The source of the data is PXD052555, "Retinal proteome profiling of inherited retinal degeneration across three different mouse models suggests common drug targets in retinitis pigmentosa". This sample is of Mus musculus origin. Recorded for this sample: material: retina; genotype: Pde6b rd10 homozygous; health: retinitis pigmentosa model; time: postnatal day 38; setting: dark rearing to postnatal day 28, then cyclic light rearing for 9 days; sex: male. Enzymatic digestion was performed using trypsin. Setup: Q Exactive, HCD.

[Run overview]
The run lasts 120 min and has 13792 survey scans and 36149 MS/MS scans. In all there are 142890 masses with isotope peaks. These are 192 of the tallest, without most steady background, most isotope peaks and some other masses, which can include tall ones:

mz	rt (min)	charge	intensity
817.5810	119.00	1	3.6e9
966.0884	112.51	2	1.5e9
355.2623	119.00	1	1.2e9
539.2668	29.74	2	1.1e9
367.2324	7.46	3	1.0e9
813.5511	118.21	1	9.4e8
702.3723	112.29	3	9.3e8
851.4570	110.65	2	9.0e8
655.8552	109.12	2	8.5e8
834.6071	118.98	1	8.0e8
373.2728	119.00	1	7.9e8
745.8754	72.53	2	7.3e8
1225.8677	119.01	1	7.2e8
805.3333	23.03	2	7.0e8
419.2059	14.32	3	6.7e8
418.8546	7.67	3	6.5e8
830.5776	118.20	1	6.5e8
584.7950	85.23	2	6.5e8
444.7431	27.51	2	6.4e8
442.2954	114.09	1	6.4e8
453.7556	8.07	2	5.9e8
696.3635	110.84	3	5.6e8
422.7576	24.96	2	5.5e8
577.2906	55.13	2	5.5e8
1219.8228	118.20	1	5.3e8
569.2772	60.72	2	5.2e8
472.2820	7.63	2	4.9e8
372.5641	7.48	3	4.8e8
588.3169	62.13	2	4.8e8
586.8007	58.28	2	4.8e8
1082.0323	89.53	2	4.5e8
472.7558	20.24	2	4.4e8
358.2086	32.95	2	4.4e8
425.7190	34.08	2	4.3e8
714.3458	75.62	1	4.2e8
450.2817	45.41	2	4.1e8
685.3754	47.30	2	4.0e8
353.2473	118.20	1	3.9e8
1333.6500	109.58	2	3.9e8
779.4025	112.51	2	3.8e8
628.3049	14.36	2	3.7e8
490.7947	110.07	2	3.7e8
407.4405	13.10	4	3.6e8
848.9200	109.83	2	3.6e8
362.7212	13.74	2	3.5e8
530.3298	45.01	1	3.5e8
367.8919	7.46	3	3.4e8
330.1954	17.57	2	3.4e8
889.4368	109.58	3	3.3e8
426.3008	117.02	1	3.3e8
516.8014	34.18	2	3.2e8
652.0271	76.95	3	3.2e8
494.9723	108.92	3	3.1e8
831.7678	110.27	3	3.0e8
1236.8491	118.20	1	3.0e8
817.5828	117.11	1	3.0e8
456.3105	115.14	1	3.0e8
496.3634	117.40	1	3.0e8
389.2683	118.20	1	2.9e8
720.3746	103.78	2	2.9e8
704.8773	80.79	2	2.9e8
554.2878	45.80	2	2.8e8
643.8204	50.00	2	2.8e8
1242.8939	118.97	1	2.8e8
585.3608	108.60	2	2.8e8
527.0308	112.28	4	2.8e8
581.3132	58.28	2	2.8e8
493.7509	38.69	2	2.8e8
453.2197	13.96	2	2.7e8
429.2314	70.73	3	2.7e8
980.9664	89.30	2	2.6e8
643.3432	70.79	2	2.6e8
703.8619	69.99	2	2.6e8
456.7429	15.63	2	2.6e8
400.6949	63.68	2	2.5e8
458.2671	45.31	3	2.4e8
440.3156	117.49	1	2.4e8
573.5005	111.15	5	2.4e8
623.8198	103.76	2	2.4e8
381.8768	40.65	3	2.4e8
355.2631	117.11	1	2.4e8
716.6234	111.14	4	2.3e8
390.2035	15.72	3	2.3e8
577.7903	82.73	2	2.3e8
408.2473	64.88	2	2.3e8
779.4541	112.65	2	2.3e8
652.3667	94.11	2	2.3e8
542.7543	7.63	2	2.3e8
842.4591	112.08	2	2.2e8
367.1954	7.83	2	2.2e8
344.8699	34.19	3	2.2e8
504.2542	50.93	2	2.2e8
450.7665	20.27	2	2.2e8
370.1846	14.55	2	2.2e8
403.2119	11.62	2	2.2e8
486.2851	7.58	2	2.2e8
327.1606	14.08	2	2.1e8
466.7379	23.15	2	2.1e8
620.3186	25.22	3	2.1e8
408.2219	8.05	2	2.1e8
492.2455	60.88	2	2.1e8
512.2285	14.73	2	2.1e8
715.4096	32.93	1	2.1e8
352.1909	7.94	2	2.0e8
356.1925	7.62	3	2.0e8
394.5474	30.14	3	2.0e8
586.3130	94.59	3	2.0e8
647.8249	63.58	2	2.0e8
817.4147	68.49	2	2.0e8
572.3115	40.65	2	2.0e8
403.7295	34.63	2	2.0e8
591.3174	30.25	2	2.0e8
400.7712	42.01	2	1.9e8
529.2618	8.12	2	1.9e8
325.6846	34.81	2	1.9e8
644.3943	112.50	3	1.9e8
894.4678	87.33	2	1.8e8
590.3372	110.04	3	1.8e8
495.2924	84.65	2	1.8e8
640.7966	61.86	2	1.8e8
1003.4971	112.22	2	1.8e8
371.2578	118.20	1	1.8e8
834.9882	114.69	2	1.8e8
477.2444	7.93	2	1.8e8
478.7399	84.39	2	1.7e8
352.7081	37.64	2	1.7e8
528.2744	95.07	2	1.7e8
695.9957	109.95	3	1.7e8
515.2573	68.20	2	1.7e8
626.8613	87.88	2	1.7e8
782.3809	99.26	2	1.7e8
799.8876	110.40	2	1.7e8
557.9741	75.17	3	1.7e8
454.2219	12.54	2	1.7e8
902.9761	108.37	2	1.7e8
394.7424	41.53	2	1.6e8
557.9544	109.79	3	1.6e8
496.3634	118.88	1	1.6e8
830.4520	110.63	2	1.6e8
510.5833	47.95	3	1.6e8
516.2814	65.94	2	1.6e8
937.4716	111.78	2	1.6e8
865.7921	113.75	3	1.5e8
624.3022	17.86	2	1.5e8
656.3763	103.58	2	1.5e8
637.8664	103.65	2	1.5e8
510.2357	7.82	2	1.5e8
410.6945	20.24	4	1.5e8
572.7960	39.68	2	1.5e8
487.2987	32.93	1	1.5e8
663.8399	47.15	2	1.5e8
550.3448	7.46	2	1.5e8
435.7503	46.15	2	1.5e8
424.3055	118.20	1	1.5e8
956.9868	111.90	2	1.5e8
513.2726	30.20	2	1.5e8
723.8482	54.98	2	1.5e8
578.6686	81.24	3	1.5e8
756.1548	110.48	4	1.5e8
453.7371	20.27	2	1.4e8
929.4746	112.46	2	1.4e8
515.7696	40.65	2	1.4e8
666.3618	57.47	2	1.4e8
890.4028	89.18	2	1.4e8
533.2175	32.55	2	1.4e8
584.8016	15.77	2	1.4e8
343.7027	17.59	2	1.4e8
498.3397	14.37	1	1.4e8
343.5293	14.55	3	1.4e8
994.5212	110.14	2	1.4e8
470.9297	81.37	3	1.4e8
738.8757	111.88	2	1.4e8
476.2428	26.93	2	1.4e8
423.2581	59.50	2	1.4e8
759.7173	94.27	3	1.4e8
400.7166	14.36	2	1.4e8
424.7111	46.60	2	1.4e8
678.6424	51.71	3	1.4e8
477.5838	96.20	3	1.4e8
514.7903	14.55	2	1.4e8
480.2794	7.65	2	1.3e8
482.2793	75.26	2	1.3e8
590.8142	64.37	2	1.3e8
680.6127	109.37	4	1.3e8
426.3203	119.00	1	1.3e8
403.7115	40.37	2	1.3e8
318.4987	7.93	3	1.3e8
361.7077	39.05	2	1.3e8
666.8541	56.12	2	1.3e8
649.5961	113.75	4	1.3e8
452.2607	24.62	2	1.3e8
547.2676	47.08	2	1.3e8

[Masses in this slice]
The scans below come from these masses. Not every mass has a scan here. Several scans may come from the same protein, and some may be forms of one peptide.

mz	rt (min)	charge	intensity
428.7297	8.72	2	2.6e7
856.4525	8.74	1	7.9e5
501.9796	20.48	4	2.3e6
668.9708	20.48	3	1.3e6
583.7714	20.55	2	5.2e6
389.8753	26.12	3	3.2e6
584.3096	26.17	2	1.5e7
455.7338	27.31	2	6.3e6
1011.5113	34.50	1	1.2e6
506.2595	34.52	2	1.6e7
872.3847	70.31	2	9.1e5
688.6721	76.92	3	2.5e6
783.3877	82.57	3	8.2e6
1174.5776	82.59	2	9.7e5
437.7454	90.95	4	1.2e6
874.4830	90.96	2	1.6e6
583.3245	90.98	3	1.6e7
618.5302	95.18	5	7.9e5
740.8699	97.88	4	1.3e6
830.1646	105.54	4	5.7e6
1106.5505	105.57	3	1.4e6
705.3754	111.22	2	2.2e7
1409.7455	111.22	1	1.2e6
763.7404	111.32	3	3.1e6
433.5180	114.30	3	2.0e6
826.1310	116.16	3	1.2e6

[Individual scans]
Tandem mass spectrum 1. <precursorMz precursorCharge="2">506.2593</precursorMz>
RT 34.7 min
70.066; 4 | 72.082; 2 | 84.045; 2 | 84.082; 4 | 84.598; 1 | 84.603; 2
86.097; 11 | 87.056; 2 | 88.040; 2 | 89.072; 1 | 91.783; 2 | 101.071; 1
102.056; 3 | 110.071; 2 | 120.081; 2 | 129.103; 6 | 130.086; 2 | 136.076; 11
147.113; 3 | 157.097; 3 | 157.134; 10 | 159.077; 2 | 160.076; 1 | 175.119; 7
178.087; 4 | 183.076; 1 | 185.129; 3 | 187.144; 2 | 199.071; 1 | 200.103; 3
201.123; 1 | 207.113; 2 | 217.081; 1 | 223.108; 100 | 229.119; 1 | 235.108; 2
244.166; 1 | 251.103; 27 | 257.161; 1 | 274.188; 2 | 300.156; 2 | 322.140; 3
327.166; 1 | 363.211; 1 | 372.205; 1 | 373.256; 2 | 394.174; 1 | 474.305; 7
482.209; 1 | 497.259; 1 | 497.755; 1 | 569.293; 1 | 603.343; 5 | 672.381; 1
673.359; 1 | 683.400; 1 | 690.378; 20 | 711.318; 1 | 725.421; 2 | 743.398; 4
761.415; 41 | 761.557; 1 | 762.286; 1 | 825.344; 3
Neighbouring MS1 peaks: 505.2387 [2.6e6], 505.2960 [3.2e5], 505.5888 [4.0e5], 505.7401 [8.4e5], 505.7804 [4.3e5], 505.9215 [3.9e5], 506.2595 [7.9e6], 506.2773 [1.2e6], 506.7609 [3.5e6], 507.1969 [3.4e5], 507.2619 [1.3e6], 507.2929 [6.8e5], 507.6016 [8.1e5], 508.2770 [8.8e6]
Fragment assignments: 72.082 = immonium V | 84.045 = immonium E-H2O | 102.056 = immonium E | 136.076 = immonium Y | 159.077 = internal AS | 175.119 = y1 | 199.071 = internal SE-H2O | 201.123 = internal TV | 207.113 = internal YA-CO | 217.081 = internal SE | 223.108 = a2 | 235.108 = internal YA | 251.103 = b2 | 257.161 = y2-NH3 | 274.188 = y2 | 322.140 = b3 | 372.205 = y7-H2O 2+ | 373.256 = y3 | 474.305 = y4 | 497.259 = p-H2O 2+ | 603.343 = y5 | 690.378 = y6 | 743.398 = y7-H2O | 761.415 = y7
Best match: SYASETVVR (high, 99%)
Protein: Glial fibrillary acidic protein (Gfap, P03995)

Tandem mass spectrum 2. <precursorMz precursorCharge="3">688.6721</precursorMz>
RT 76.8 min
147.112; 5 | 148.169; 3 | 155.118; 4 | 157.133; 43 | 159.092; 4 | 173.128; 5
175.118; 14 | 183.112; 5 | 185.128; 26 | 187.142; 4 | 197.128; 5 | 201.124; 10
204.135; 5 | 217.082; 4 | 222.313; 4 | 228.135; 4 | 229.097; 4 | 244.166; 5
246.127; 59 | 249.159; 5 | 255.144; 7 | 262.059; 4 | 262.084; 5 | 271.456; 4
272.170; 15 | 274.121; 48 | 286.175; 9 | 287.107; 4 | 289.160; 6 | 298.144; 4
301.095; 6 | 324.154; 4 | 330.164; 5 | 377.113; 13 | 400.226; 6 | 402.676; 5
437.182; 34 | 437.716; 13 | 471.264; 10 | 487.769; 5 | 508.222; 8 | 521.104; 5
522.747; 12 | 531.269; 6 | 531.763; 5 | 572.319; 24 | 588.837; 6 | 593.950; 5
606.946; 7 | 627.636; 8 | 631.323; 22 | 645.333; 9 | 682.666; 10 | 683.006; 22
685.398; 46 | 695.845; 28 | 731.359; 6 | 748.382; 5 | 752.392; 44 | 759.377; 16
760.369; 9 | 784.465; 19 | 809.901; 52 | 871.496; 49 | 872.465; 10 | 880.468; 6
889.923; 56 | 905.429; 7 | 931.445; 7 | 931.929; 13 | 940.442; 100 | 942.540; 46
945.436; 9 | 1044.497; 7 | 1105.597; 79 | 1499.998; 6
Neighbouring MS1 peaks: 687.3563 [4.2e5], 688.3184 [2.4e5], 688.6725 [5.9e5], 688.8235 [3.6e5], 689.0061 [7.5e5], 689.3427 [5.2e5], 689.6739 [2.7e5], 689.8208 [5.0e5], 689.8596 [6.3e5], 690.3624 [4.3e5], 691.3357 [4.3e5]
Fragment assignments: 157.133 = a2 | 173.128 = internal SL-CO | 175.118 = y1 | 183.112 = internal SL-H2O | 185.128 = b2 | 201.124 = internal SL | 217.082 = internal ES | 262.084 = internal TC[+57.0215] | 286.175 = b3 | 330.164 = internal LES | 377.113 = internal TC[+57.0215]D | 522.747 = y9-NH3 2+ | 531.269 = y9 2+ | 631.323 = y11 2+ | 682.666 = p-H2O 3+ | 683.006 = p-NH3 3+ | 695.845 = y12 2+ | 752.392 = y13 2+ | 809.901 = y14 2+ | 889.923 = y15 2+ | 905.429 = y8 | 931.445 = y16-H2O 2+ | 931.929 = y16-NH3 2+ | 940.442 = y16 2+ | 945.436 = b17 2+ | 1044.497 = y9-NH3
Best match: ALTC[+57.0215]DLESLRGTNESLER (high, 99%)
Protein: Glial fibrillary acidic protein (Gfap, P03995)

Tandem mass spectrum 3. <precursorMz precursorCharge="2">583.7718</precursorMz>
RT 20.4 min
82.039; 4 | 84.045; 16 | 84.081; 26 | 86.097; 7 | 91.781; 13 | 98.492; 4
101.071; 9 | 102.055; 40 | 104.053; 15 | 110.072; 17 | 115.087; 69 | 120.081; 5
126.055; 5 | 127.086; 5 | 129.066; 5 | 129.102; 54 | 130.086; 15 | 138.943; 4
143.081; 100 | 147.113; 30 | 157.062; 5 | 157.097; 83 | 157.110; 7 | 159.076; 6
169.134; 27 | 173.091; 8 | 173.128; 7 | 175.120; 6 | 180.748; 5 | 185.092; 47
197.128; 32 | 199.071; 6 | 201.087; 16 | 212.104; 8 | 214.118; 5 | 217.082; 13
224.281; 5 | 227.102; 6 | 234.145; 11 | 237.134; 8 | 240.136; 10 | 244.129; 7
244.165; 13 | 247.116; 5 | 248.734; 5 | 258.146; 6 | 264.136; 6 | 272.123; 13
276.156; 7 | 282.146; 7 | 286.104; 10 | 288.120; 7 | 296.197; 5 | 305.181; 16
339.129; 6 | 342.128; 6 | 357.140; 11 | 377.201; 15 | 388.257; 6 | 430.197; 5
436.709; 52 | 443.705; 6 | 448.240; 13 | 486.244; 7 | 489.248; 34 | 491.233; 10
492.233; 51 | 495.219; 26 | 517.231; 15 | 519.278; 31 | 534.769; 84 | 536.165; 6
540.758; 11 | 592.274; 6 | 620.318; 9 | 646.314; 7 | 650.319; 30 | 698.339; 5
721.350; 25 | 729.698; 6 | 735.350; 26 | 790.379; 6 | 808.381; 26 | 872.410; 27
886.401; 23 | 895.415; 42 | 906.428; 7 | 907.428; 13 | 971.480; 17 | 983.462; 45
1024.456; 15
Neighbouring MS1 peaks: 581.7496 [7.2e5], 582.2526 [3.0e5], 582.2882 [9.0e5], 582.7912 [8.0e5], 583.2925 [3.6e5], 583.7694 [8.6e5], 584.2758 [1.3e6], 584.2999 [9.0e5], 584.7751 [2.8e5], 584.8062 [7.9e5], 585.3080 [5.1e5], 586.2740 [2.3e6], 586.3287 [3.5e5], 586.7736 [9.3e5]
Fragment assignments: 84.045 = immonium E-H2O | 84.081 = immonium K-NH3 | 102.055 = immonium E | 104.053 = immonium M | 115.087 = a2 | 129.102 = y1-H2O | 130.086 = y1-NH3 | 143.081 = b2 | 147.113 = y1 | 244.129 = a3 | 258.146 = y2-H2O | 272.123 = b3 | 276.156 = y2 | 288.120 = internal AES | 377.201 = y3 | 448.240 = y4 | 517.231 = b6 | 519.278 = y5 | 650.319 = y6 | 721.350 = y7 | 790.379 = y8-H2O | 808.381 = y8 | 895.415 = y9 | 1024.456 = y10
Best match: AAESSAMAATEK (high, 99%)
Protein: NADH dehydrogenase [ubiquinone] 1 alpha subcomplex subunit 7 (Ndufa7, Q9Z1P6)
Likely interfering peptide: SPPPNADPNMK, 2+, precursor 584.28. Ions: 185.092 = b2 | 282.146 = b3 | 489.248 = y4 | 886.401 = y8 | 983.462 = y9

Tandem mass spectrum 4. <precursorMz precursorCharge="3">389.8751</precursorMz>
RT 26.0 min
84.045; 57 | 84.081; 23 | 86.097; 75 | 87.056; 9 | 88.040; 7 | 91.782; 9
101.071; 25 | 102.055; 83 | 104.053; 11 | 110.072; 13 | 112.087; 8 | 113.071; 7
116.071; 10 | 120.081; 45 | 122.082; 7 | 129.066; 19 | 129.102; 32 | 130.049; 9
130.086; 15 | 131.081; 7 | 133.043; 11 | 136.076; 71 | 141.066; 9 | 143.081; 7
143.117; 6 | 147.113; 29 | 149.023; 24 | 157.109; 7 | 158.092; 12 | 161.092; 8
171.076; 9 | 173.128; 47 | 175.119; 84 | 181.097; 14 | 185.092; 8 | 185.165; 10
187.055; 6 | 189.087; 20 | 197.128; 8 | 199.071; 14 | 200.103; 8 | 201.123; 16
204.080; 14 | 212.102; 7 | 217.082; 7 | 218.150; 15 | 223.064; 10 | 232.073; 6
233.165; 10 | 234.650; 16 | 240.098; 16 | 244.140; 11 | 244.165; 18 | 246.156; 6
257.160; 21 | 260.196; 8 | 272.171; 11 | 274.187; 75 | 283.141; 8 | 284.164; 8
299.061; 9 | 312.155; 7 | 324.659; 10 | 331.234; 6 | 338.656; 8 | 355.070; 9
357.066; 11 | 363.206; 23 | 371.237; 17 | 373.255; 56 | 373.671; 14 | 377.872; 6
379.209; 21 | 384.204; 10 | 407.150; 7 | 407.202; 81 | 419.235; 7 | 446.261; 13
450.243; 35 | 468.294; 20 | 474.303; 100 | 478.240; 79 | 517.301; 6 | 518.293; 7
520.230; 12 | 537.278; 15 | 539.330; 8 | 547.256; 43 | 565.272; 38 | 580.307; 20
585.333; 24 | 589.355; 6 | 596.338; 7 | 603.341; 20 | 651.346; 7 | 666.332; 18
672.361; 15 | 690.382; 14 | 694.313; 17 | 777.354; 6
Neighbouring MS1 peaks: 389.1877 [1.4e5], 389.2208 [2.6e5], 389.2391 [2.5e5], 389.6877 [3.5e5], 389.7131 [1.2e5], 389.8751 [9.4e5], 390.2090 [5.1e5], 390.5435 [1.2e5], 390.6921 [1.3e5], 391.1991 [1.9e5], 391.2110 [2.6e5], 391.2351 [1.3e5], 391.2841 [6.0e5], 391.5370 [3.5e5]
Against scan 1, the neutral mass is about 156.10 Da heavier. Shared peaks include that scan's y1, y2, y3, y4, y5 and y6. Shifted by that mass: scan 1's b2 to 407.202 (b3 here), b3 to 478.240 (b4 here).
Fragment assignments: 84.045 = immonium E-H2O | 102.055 = immonium E | 112.087 = immonium R-NH3 | 136.076 = immonium Y | 157.109 = y1-H2O | 158.092 = y1-NH3 | 173.128 = internal TV-CO | 175.119 = y1 | 189.087 = internal SE-CO | 199.071 = internal SE-H2O | 201.123 = internal TV | 217.082 = internal SE | 244.140 = b2 | 257.160 = y2-NH3 | 274.187 = y2 | 283.141 = b5 2+ | 338.656 = b6-H2O 2+ | 373.255 = y3 | 379.209 = a3 | 407.202 = b3 | 450.243 = a4 | 474.303 = y4 | 478.240 = b4 | 537.278 = a5 | 547.256 = b5-H2O | 565.272 = b5 | 585.333 = y5-H2O | 603.341 = y5 | 672.361 = y6-H2O | 690.382 = y6 | 694.313 = b6 | 777.354 = b7-H2O
Best match: RSYASETVVR (high, 99%)
Protein: Glial fibrillary acidic protein (Gfap, P03995)

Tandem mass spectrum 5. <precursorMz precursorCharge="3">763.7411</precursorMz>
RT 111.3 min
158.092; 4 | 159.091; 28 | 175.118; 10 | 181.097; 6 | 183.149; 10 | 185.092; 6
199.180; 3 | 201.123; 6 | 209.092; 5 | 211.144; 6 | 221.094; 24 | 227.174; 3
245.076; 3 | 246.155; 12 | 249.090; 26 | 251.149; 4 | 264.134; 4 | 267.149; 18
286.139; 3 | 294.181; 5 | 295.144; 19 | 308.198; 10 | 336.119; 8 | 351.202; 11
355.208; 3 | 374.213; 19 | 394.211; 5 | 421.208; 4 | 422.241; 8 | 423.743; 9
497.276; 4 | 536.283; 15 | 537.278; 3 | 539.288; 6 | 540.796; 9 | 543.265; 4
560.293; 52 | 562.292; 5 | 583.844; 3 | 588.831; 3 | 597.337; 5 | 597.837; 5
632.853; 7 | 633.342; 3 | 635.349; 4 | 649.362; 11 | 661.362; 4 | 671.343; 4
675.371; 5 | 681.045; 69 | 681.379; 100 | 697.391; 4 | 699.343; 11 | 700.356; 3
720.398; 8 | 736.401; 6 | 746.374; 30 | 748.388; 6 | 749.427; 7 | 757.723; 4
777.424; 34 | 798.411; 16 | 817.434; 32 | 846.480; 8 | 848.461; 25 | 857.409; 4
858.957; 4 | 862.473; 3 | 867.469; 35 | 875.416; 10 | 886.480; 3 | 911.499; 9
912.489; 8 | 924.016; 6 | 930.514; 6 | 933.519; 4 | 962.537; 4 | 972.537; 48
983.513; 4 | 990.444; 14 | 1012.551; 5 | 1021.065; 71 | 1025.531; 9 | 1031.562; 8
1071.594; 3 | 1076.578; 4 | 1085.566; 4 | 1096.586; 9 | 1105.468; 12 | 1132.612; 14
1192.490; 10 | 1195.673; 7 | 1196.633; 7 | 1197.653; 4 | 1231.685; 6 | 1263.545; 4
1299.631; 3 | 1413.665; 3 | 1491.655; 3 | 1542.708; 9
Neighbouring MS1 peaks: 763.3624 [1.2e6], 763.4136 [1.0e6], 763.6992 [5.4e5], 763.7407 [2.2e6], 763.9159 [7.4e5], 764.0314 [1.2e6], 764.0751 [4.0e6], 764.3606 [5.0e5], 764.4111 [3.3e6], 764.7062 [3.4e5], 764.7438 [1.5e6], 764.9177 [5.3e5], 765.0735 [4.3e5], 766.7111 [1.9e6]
Fragment assignments: 185.092 = b2-CH4SO | 221.094 = a2 | 249.090 = b2 | 294.181 = y2 | 308.198 = internal PPL | 351.202 = y3 | 422.241 = y4 | 536.283 = y5 | 649.362 = y6 | 681.045 = y20 3+ | 681.379 = y20 3+ isotope | 720.398 = y7 | 748.388 = b14-NH3 2+ | 777.424 = y8 | 848.461 = y9 | 858.957 = y17-NH3 2+ | 867.469 = y17 2+ | 924.016 = y18 2+ | 972.537 = y19 2+ | 1012.551 = y20-NH3 2+ | 1021.065 = y20 2+ | 1031.562 = y11-NH3 | 1071.594 = y21 2+
Best match: M[+15.9949]TPPLPARVDFSLAGALNAGFK (high, 99%)
Protein: Glial fibrillary acidic protein (Gfap, P03995)
Likely interfering peptide: YGDILHVINASDDEWWQAR, 3+, precursor 763.36. Ions: 175.118 = y1 | 246.155 = y2 | 336.119 = b3 | 374.213 = y3 | 560.293 = y4 | 699.343 = b6 | 746.374 = y5 | 798.411 = b7 | 875.416 = y6 | 911.499 = b8 | 990.444 = y7 | 1105.468 = y8 | 1263.545 = y10 | 1413.665 = b13 | 1542.708 = b14

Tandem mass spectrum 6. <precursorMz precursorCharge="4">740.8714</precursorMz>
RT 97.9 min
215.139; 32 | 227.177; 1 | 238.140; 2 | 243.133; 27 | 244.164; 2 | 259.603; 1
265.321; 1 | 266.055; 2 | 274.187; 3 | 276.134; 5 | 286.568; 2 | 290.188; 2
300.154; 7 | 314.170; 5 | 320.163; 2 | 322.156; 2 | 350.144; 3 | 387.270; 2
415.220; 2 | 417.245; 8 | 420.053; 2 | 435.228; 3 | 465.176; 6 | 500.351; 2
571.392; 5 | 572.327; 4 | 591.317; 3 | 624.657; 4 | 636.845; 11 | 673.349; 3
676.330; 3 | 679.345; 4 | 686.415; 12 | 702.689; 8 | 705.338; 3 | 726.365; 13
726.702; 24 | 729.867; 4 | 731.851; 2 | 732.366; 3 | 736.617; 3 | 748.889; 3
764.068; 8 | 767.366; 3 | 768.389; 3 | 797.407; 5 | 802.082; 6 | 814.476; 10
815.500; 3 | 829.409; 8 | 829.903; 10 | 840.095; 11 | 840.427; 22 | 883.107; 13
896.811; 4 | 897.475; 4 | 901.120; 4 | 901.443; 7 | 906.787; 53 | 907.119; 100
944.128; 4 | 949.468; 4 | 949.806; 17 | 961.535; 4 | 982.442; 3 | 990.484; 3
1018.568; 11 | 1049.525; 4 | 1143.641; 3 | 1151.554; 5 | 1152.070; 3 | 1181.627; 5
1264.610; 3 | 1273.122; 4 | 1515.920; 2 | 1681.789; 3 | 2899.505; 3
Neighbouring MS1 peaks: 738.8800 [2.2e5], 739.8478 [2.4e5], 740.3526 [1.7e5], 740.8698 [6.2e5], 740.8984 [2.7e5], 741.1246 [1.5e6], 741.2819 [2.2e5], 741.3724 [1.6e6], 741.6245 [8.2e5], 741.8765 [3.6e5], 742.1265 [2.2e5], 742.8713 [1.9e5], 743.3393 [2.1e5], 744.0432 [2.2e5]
Fragment assignments: 215.139 = a2 | 243.133 = b2 | 314.170 = b3 | 415.220 = internal EATL | 417.245 = y3 | 572.327 = y10 2+ | 624.657 = y16 3+ | 636.845 = y11 2+ | 702.689 = y18 3+ | 726.365 = y19 3+ | 726.702 = y19 3+ isotope | 736.617 = p-NH3 4+ | 764.068 = y20 3+ | 767.366 = b7-NH3 | 802.082 = y21 3+ | 840.095 = y22 3+ | 840.427 = y22 3+ isotope | 883.107 = y23 3+ | 906.787 = y24 3+ | 907.119 = y24 3+ isotope | 949.806 = y25 3+ | 1143.641 = y10
Best match: LEAENNLAAYRQEADEATLARVDLER (high, 99%)
Protein: Glial fibrillary acidic protein (Gfap, P03995)

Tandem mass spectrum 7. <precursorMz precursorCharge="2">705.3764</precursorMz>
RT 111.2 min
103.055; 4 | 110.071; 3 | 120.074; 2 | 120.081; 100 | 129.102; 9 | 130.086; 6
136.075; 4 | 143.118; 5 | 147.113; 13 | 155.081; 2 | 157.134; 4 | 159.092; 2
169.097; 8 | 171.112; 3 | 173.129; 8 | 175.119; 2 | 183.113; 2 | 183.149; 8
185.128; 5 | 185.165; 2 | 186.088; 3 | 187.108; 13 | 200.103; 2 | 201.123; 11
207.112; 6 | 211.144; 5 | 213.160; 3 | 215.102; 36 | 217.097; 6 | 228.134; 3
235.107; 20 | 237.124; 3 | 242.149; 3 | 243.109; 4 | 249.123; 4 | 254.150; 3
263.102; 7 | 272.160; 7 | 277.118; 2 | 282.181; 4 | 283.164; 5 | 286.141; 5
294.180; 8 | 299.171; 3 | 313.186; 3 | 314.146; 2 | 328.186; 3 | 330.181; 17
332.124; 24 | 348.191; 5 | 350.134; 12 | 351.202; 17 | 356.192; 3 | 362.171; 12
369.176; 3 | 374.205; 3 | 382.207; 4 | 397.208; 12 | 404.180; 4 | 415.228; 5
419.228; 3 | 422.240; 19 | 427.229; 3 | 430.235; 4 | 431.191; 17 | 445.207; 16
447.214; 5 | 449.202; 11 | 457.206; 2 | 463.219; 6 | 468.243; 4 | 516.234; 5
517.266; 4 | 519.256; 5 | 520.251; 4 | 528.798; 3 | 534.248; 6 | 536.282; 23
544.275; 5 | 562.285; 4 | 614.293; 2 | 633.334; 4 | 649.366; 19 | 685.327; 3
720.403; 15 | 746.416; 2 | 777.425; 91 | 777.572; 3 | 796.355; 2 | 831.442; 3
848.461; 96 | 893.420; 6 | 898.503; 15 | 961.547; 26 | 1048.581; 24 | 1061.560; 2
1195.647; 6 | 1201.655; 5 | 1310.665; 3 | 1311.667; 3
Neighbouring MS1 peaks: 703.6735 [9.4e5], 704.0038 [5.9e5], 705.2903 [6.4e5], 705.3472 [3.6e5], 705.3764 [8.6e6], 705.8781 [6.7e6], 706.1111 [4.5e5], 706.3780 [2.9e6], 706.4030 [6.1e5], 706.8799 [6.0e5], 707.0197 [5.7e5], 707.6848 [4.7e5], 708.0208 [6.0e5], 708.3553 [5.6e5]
Compared with scan 5, this peptide measures about 879.46 Da lighter. Recurring here: scan 5's y2, y3, y4, y5, y6, y7, y8 and y9.
Fragment assignments: 120.081 = immonium F | 129.102 = y1-H2O | 130.086 = y1-NH3 | 147.113 = y1 | 157.134 = internal LA-CO | 173.129 = internal SL-CO | 183.113 = internal SL-H2O | 185.128 = internal LA | 186.088 = internal NA | 187.108 = a2 | 200.103 = internal AGA | 201.123 = internal SL | 207.112 = internal FS-CO | 215.102 = b2 | 217.097 = internal FS-H2O | 228.134 = internal LN | 235.107 = internal FS | 242.149 = internal LAG | 243.109 = internal NAG | 254.150 = internal SLA-H2O | 263.102 = internal DF | 272.160 = internal SLA | 294.180 = y2 | 299.171 = internal ALN | 313.186 = internal LAGA | 330.181 = internal FSL-H2O | 332.124 = internal DFS-H2O | 348.191 = internal FSL | 350.134 = internal DFS | 351.202 = y3 | 356.192 = internal GALN | 362.171 = b3 | 419.228 = internal FSLA | 422.240 = y4 | 431.191 = b4-H2O | 449.202 = b4 | 463.219 = internal DFSL | 519.256 = y5-NH3 | 536.282 = y5 | 544.275 = b5-H2O | 562.285 = b5 | 649.366 = y6 | 720.403 = y7 | 777.425 = y8 | 831.442 = y9-NH3 | 848.461 = y9 | 961.547 = y10 | 1048.581 = y11 | 1195.647 = y12 | 1310.665 = y13 | 1311.667 = y13 isotope
Best match: VDFSLAGALNAGFK (high, 99%)
Protein: Glial fibrillary acidic protein (Gfap, P03995)

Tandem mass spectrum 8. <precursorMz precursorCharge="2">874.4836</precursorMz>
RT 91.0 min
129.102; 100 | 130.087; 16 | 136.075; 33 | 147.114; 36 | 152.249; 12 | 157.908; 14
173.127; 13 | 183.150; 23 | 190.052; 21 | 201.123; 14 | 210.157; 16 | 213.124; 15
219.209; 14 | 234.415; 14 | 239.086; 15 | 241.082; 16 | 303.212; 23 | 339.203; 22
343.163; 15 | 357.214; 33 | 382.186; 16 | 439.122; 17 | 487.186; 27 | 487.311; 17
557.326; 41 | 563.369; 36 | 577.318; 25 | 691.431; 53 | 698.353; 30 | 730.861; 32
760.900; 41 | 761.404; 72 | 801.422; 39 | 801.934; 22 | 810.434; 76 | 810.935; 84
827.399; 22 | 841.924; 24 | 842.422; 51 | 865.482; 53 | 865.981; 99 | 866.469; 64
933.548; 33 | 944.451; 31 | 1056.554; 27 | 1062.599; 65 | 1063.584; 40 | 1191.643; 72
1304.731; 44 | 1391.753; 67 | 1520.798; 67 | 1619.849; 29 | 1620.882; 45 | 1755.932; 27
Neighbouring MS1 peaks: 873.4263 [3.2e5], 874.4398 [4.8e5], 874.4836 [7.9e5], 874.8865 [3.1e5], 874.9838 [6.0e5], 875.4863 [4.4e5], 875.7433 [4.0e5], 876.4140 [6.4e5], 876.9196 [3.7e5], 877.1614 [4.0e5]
Fragment assignments: 129.102 = y1-H2O | 130.087 = y1-NH3 | 147.114 = y1 | 173.127 = internal SL-CO | 201.123 = internal SL | 210.157 = b2-H2O | 303.212 = y2 | 339.203 = b3-H2O | 357.214 = b3 | 557.326 = b5 | 563.369 = y4 | 691.431 = y5 | 760.900 = y12 2+ | 761.404 = y12 2+ isotope | 801.422 = b13 2+ | 801.934 = y13-NH3 2+ | 810.434 = y13 2+ | 810.935 = y13 2+ isotope | 865.482 = p-H2O 2+ | 865.981 = p-NH3 2+ | 933.548 = y7 | 944.451 = b8 | 1062.599 = y8 | 1191.643 = y9 | 1304.731 = y10 | 1391.753 = y11 | 1520.798 = y12 | 1619.849 = y13
Best match: KVESLEEEIQFLRK (high, 99%)
Protein: Glial fibrillary acidic protein (Gfap, P03995)

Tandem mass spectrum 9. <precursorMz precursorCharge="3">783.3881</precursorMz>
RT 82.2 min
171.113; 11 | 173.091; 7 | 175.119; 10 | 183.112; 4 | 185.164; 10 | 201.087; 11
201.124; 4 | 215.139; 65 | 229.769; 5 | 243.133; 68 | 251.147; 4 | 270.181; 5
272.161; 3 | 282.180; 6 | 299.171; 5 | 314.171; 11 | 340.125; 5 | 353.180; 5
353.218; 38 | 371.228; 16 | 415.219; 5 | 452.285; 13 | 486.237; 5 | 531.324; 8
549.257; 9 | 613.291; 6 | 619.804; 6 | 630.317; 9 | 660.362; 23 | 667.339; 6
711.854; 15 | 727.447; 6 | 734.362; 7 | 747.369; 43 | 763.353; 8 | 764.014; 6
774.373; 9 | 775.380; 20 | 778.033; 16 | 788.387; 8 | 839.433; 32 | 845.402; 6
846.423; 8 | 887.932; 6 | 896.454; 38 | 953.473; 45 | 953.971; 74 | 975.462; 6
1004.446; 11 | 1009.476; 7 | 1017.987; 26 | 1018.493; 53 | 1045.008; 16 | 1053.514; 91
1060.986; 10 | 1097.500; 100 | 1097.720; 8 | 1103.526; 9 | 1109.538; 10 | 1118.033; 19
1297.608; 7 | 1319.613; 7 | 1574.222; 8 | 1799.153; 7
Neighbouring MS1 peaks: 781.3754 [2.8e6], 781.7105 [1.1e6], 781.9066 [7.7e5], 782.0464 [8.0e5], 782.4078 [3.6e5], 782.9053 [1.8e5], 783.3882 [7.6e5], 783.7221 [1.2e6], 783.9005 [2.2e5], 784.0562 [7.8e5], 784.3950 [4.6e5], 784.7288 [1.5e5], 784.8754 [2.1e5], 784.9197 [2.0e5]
Compared with scan 6, this peptide measures about 612.31 Da lighter. Shared peaks include scan 6's b2 and b3. Shifted by that mass: that scan's y10 to 531.324 (y5 here).
Fragment assignments: 173.091 = internal AT | 175.119 = y1 | 201.087 = internal EA | 215.139 = a2 | 243.133 = b2 | 299.171 = internal NLA | 314.171 = b3 | 415.219 = internal EATL | 531.324 = y5 | 630.317 = y11 2+ | 660.362 = y6 | 711.854 = y12 2+ | 747.369 = y13 2+ | 774.373 = y14-NH3 2+ | 775.380 = y7 | 839.433 = y15 2+ | 846.423 = y8 | 887.932 = y16-NH3 2+ | 896.454 = y16 2+ | 953.473 = y17 2+ | 953.971 = y17 2+ isotope | 975.462 = y9 | 1009.476 = y18-NH3 2+ | 1017.987 = y18 2+ | 1018.493 = y18 2+ isotope | 1045.008 = y19-NH3 2+ | 1053.514 = y19 2+ | 1103.526 = y10 | 1109.538 = y20-NH3 2+ | 1118.033 = y20 2+
Best match: LEAENNLAAYRQEADEATLAR (high, 99%)
Protein: Glial fibrillary acidic protein (Gfap, P03995)

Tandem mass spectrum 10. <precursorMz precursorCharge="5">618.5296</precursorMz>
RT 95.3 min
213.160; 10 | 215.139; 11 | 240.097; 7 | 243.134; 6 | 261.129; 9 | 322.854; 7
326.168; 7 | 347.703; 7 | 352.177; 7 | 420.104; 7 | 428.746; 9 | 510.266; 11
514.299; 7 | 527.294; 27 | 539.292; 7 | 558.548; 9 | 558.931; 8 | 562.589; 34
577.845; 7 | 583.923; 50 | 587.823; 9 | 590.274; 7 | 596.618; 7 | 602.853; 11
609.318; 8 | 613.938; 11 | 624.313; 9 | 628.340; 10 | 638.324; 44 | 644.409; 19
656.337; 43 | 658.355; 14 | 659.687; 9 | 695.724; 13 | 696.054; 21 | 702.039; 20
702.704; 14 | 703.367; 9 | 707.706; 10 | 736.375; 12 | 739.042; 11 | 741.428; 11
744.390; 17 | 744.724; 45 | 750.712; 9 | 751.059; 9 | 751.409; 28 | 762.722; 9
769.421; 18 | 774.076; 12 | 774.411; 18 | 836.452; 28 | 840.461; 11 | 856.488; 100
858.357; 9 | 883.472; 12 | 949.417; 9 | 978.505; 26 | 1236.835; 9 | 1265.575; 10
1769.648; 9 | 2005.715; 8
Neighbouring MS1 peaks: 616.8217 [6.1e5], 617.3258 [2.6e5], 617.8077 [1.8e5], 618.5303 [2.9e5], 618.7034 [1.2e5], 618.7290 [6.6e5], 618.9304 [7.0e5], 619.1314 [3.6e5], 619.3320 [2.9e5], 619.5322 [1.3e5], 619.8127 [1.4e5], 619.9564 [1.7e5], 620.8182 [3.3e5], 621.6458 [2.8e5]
Fragment assignments: 215.139 = a2 | 243.134 = b2 | 326.168 = internal PDL | 428.746 = y8 2+ | 510.266 = b4-H2O | 514.299 = y5-NH3 | 527.294 = internal LREQ | 577.845 = y11 2+ | 628.340 = a5 | 638.324 = b5-H2O | 644.409 = y6 | 656.337 = b5 | 707.706 = y19 3+ | 741.428 = y7-H2O | 751.409 = b6-H2O | 769.421 = b6 | 774.076 = y21 3+ | 774.411 = y21 3+ isotope | 840.461 = b7 | 856.488 = y8 | 883.472 = y16 2+
Best match: ELREQLAQQQVHVEMDVAKPDLTAALR (fairly high, 90%)
Protein: Glial fibrillary acidic protein (Gfap, P03995)

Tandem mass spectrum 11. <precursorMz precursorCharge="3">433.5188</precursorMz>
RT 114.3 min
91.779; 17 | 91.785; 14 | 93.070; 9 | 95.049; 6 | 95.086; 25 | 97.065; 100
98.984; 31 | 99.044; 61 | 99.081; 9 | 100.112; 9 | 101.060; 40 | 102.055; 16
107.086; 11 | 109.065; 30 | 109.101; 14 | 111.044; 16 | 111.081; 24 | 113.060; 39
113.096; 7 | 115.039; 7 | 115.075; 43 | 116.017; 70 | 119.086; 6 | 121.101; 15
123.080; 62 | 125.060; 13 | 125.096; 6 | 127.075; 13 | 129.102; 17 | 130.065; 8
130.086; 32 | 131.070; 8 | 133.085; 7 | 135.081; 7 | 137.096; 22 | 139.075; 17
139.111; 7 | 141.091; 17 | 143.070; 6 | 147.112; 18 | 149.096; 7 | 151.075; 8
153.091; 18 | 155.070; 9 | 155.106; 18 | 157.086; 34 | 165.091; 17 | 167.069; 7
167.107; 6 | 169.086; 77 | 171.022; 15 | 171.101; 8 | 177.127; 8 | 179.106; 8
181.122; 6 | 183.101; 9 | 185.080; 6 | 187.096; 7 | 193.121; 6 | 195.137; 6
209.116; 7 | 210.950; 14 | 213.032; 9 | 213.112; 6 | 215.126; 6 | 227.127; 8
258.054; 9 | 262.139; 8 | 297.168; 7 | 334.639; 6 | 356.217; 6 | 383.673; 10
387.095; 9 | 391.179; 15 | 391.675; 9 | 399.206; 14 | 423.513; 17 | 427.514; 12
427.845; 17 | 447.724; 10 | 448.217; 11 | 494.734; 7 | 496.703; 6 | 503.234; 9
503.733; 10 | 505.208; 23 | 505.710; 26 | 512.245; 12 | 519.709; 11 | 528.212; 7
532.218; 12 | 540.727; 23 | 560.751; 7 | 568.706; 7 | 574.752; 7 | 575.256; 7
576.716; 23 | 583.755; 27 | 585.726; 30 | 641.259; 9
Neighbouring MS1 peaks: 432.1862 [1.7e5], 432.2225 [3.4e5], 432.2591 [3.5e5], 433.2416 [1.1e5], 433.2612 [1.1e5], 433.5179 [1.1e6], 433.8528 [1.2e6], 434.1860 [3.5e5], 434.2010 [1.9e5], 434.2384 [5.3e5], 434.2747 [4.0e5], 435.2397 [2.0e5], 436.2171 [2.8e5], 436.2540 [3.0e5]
Fragment assignments: none made
Best match: no reliable match

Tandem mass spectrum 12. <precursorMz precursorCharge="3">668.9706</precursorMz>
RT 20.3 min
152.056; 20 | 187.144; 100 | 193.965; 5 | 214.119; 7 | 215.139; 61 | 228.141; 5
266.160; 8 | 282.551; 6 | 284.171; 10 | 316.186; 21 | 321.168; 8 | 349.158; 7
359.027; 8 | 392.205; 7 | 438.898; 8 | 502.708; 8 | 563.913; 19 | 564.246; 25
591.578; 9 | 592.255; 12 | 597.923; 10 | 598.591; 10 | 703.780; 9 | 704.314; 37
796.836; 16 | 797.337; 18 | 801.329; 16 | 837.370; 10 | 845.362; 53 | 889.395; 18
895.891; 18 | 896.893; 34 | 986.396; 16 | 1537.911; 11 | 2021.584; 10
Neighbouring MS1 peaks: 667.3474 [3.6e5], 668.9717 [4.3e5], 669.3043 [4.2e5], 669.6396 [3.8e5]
Fragment assignments: 187.144 = a2 | 215.139 = b2 | 266.160 = y2-H2O | 284.171 = y2 | 316.186 = b3 | 349.158 = internal PGGH | 563.913 = y15 3+ | 564.246 = y15 3+ isotope | 704.314 = y5 | 796.836 = y14 2+ | 797.337 = y14 2+ isotope | 845.362 = y15 2+ | 889.395 = y7 | 895.891 = y16 2+
Best match: TLTPGGHAEHDGQPYC[+57.0215]HK (fairly high, 90%)
Protein: Cysteine-rich protein 2 (Crip2, Q9DCT8)

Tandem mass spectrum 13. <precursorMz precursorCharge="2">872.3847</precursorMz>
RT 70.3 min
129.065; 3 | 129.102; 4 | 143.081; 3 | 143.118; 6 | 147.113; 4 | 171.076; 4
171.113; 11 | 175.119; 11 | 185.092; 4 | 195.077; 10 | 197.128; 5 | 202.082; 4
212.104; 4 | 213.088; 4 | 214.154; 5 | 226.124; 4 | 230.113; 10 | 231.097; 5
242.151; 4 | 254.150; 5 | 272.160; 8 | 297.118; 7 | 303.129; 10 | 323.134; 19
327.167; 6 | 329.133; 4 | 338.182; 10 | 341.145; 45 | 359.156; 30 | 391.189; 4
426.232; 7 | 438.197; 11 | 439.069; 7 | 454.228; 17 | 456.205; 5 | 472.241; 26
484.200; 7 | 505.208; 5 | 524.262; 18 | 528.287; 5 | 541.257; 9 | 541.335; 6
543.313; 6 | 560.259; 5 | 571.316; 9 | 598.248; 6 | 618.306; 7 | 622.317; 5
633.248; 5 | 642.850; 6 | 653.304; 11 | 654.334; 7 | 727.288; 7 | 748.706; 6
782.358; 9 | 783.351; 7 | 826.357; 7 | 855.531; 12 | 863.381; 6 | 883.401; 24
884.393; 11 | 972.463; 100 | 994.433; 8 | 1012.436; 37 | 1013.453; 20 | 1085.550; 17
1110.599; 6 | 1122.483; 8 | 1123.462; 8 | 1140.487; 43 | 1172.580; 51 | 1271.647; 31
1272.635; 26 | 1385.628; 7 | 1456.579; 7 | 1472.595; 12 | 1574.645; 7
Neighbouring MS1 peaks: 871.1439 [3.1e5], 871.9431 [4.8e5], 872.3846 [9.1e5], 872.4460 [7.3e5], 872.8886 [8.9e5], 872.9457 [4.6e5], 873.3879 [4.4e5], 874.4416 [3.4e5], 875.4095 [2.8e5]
Fragment assignments: 143.118 = a2 | 171.113 = b2 | 175.119 = y1 | 254.150 = b3-H2O | 272.160 = b3 | 303.129 = internal TSN | 338.182 = y2 | 341.145 = internal QET-H2O | 359.156 = internal QET | 456.205 = b5-NH3 | 524.262 = y3 | 653.304 = y4 | 863.381 = p-H2O 2+ | 883.401 = y6 | 994.433 = y7-H2O | 1012.436 = y7 | 1122.483 = y8-H2O | 1123.462 = y8-NH3 | 1140.487 = y8
Best match: VATSNMQETEEWYR (high, 99%)
Protein: Glial fibrillary acidic protein (Gfap, P03995)

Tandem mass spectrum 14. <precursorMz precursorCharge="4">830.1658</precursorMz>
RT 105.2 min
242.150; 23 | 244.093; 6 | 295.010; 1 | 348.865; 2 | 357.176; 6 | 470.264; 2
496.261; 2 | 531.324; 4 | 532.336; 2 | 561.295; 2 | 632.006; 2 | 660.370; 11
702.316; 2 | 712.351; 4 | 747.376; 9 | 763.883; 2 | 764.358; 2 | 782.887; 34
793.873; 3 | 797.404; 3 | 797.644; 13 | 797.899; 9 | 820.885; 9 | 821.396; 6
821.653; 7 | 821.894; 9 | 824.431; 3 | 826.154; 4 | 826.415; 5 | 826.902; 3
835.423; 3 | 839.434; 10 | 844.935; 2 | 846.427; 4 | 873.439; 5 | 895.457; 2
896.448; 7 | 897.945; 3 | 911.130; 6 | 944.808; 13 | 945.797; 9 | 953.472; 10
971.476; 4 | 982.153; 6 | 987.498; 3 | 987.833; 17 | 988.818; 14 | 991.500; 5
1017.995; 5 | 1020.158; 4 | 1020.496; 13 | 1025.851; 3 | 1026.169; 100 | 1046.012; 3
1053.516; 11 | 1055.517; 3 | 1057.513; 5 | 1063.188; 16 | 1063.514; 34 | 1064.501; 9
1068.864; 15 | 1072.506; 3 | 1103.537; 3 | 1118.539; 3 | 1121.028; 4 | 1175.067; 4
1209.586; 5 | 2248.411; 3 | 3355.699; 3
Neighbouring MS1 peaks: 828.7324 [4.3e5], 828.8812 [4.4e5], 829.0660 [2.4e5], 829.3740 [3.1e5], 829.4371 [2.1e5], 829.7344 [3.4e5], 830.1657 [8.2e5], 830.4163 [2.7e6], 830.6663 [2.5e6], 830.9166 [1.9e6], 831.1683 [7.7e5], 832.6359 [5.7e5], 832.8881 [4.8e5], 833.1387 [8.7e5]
Relative to scan 9, this peptide measures about 969.49 Da heavier. Recurring here: that scan's y8, y10, y13 2+, y15 2+, y16 2+, y17 2+, y18 2+ and y19 2+.
Fragment assignments: 242.150 = b2 | 244.093 = internal QD | 357.176 = b3 | 531.324 = y5 | 660.370 = y6 | 747.376 = y13 2+ | 763.883 = b13 2+ | 782.887 = y14 2+ | 820.885 = b14 2+ | 835.423 = y22 3+ | 839.434 = y15 2+ | 846.427 = y8 | 896.448 = y16 2+ | 911.130 = y24 3+ | 944.808 = y25 3+ | 953.472 = y17 2+ | 987.833 = y26 3+ | 1017.995 = y18 2+ | 1026.169 = y27 3+ | 1053.516 = y19 2+ | 1068.864 = y28 3+ | 1103.537 = y10
Best match: LQDETNLRLEAENNLAAYRQEADEATLAR (high, 99%)
Protein: Glial fibrillary acidic protein (Gfap, P03995)

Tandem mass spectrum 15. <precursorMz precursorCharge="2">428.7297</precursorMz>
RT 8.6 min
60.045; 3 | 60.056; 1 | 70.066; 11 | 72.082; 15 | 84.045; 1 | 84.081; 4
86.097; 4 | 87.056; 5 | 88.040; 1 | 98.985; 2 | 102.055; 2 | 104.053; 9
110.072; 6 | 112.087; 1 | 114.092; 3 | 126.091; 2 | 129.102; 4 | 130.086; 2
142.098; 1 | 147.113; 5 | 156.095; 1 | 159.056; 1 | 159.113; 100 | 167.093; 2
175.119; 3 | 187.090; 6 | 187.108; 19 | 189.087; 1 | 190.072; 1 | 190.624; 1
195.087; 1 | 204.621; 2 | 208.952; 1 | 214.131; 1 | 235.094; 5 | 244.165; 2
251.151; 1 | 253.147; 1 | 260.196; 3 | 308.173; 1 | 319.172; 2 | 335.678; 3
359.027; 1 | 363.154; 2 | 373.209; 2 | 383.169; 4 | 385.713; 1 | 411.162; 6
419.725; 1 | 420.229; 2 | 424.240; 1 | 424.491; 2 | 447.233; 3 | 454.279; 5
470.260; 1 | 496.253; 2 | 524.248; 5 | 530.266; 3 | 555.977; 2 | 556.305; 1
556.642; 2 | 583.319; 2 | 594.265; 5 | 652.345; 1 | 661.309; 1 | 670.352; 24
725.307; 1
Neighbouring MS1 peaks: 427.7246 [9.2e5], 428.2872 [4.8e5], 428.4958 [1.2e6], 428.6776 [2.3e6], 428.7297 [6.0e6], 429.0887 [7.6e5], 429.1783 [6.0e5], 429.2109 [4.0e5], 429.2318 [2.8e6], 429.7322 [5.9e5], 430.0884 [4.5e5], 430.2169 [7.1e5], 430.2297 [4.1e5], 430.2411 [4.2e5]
Fragment assignments: 60.045 = a1 | 72.082 = immonium V | 84.045 = immonium E-H2O | 84.081 = immonium K-NH3 | 86.097 = immonium L/I | 102.055 = immonium E | 110.072 = immonium H | 129.102 = y1-H2O | 130.086 = y1-NH3 | 147.113 = y1 | 159.113 = a2 | 167.093 = internal GH-CO | 187.108 = b2 | 195.087 = internal GH | 251.151 = internal HL | 260.196 = y2 | 308.173 = internal GHL | 335.678 = y6 2+ | 411.162 = internal SEGH | 419.725 = p-H2O 2+ | 454.279 = y4 | 583.319 = y5 | 652.345 = y6-H2O | 670.352 = y6
Best match: SVSEGHLK (high, 99%)
Protein: Glial fibrillary acidic protein (Gfap, P03995)
Likely interfering peptide: MMM[+15.9949]QSGR, 2+, precursor 428.68. Ions: 175.119 = y1 | 319.172 = y3 | 447.233 = y4 | 594.265 = y5 | 725.307 = y6

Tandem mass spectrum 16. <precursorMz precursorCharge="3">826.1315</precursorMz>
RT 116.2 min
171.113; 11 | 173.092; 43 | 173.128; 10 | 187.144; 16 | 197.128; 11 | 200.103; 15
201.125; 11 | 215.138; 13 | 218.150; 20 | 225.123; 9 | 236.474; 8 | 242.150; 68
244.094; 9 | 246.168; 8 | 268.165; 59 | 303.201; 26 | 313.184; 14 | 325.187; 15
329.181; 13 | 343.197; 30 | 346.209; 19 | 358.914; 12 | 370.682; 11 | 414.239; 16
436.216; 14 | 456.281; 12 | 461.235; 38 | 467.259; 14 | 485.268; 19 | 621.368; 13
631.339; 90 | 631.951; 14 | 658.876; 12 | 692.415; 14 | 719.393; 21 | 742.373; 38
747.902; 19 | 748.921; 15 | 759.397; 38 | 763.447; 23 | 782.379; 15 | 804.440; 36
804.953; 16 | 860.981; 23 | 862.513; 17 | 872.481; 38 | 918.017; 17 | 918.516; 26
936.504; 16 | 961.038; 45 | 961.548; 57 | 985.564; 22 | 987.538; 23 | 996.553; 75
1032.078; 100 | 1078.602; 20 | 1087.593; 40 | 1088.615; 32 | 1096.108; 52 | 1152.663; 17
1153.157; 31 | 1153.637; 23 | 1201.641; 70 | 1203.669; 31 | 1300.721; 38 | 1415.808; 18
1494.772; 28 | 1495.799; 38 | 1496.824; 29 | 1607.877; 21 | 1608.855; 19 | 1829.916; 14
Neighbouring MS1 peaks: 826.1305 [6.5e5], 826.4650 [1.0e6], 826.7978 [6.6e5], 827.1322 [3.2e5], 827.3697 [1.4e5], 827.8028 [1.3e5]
Fragment assignments: 171.113 = internal LG | 173.092 = b2 | 187.144 = internal TL-CO | 197.128 = internal TL-H2O | 200.103 = internal QA | 201.125 = y2-NH3 | 215.138 = internal TL | 218.150 = y2 | 242.150 = internal LQ | 244.094 = internal DQ | 268.165 = b3-H2O | 313.184 = internal LQA | 325.187 = internal TLQ-H2O | 329.181 = y3-NH3 | 343.197 = internal TLQ | 346.209 = y3 | 414.239 = b4 | 461.235 = y4 | 467.259 = b5-H2O | 485.268 = b5 | 631.339 = y6 | 719.393 = y13 2+ | 742.373 = y7-NH3 | 747.902 = y14 2+ | 759.397 = y7 | 804.440 = y15 2+ | 860.981 = y16 2+ | 872.481 = y8 | 961.038 = y18 2+ | 961.548 = y18 2+ isotope | 985.564 = y9 | 996.553 = y19 2+ | 1032.078 = y20 2+ | 1087.593 = y21-NH3 2+ | 1096.108 = y21 2+ | 1152.663 = y22 2+ | 1153.157 = y22 2+ isotope | 1201.641 = y11 | 1300.721 = y12 | 1494.772 = y14 | 1607.877 = y15
Best match: ATLQAASLILGHVSELLQGIDQAK (high, 99%)
Protein: Laminin subunit alpha-5 (Lama5, Q61001)

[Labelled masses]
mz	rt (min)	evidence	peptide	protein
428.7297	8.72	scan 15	SVSEGHLK	Gfap
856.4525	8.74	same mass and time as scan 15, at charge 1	SVSEGHLK	Gfap
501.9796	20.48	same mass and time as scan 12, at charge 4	TLTPGGHAEHDGQPYC[+57.0215]HK	Crip2
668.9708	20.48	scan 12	TLTPGGHAEHDGQPYC[+57.0215]HK	Crip2
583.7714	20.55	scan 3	AAESSAMAATEK	Ndufa7
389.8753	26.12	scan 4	RSYASETVVR	Gfap
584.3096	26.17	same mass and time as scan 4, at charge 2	RSYASETVVR	Gfap
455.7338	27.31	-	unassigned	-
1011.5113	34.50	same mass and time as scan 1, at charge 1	SYASETVVR	Gfap
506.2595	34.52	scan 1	SYASETVVR	Gfap
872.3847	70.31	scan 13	VATSNMQETEEWYR	Gfap
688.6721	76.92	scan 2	ALTC[+57.0215]DLESLRGTNESLER	Gfap
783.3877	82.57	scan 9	LEAENNLAAYRQEADEATLAR	Gfap
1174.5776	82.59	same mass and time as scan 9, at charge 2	LEAENNLAAYRQEADEATLAR	Gfap
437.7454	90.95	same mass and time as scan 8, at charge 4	KVESLEEEIQFLRK	Gfap
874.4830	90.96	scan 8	KVESLEEEIQFLRK	Gfap
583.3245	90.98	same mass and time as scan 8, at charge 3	KVESLEEEIQFLRK	Gfap
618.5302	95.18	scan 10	ELREQLAQQQVHVEMDVAKPDLTAALR	Gfap
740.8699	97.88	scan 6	LEAENNLAAYRQEADEATLARVDLER	Gfap
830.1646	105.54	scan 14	LQDETNLRLEAENNLAAYRQEADEATLAR	Gfap
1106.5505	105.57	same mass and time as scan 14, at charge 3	LQDETNLRLEAENNLAAYRQEADEATLAR	Gfap
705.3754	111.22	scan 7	VDFSLAGALNAGFK	Gfap
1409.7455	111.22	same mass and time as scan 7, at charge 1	VDFSLAGALNAGFK	Gfap
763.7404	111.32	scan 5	M[+15.9949]TPPLPARVDFSLAGALNAGFK	Gfap
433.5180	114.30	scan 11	unassigned	-
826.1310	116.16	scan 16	ATLQAASLILGHVSELLQGIDQAK	Lama5

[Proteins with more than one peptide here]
- Scans 1, 2, 4, 5, 6, 7, 8, 9, 10, 13, 14 and 15: 12 peptides of Glial fibrillary acidic protein (Gfap, P03995). These scans cover residues 11-20, 39-60, 152-199, 207-233, 242-255, 288-305 and 395-402 of its 430 residues.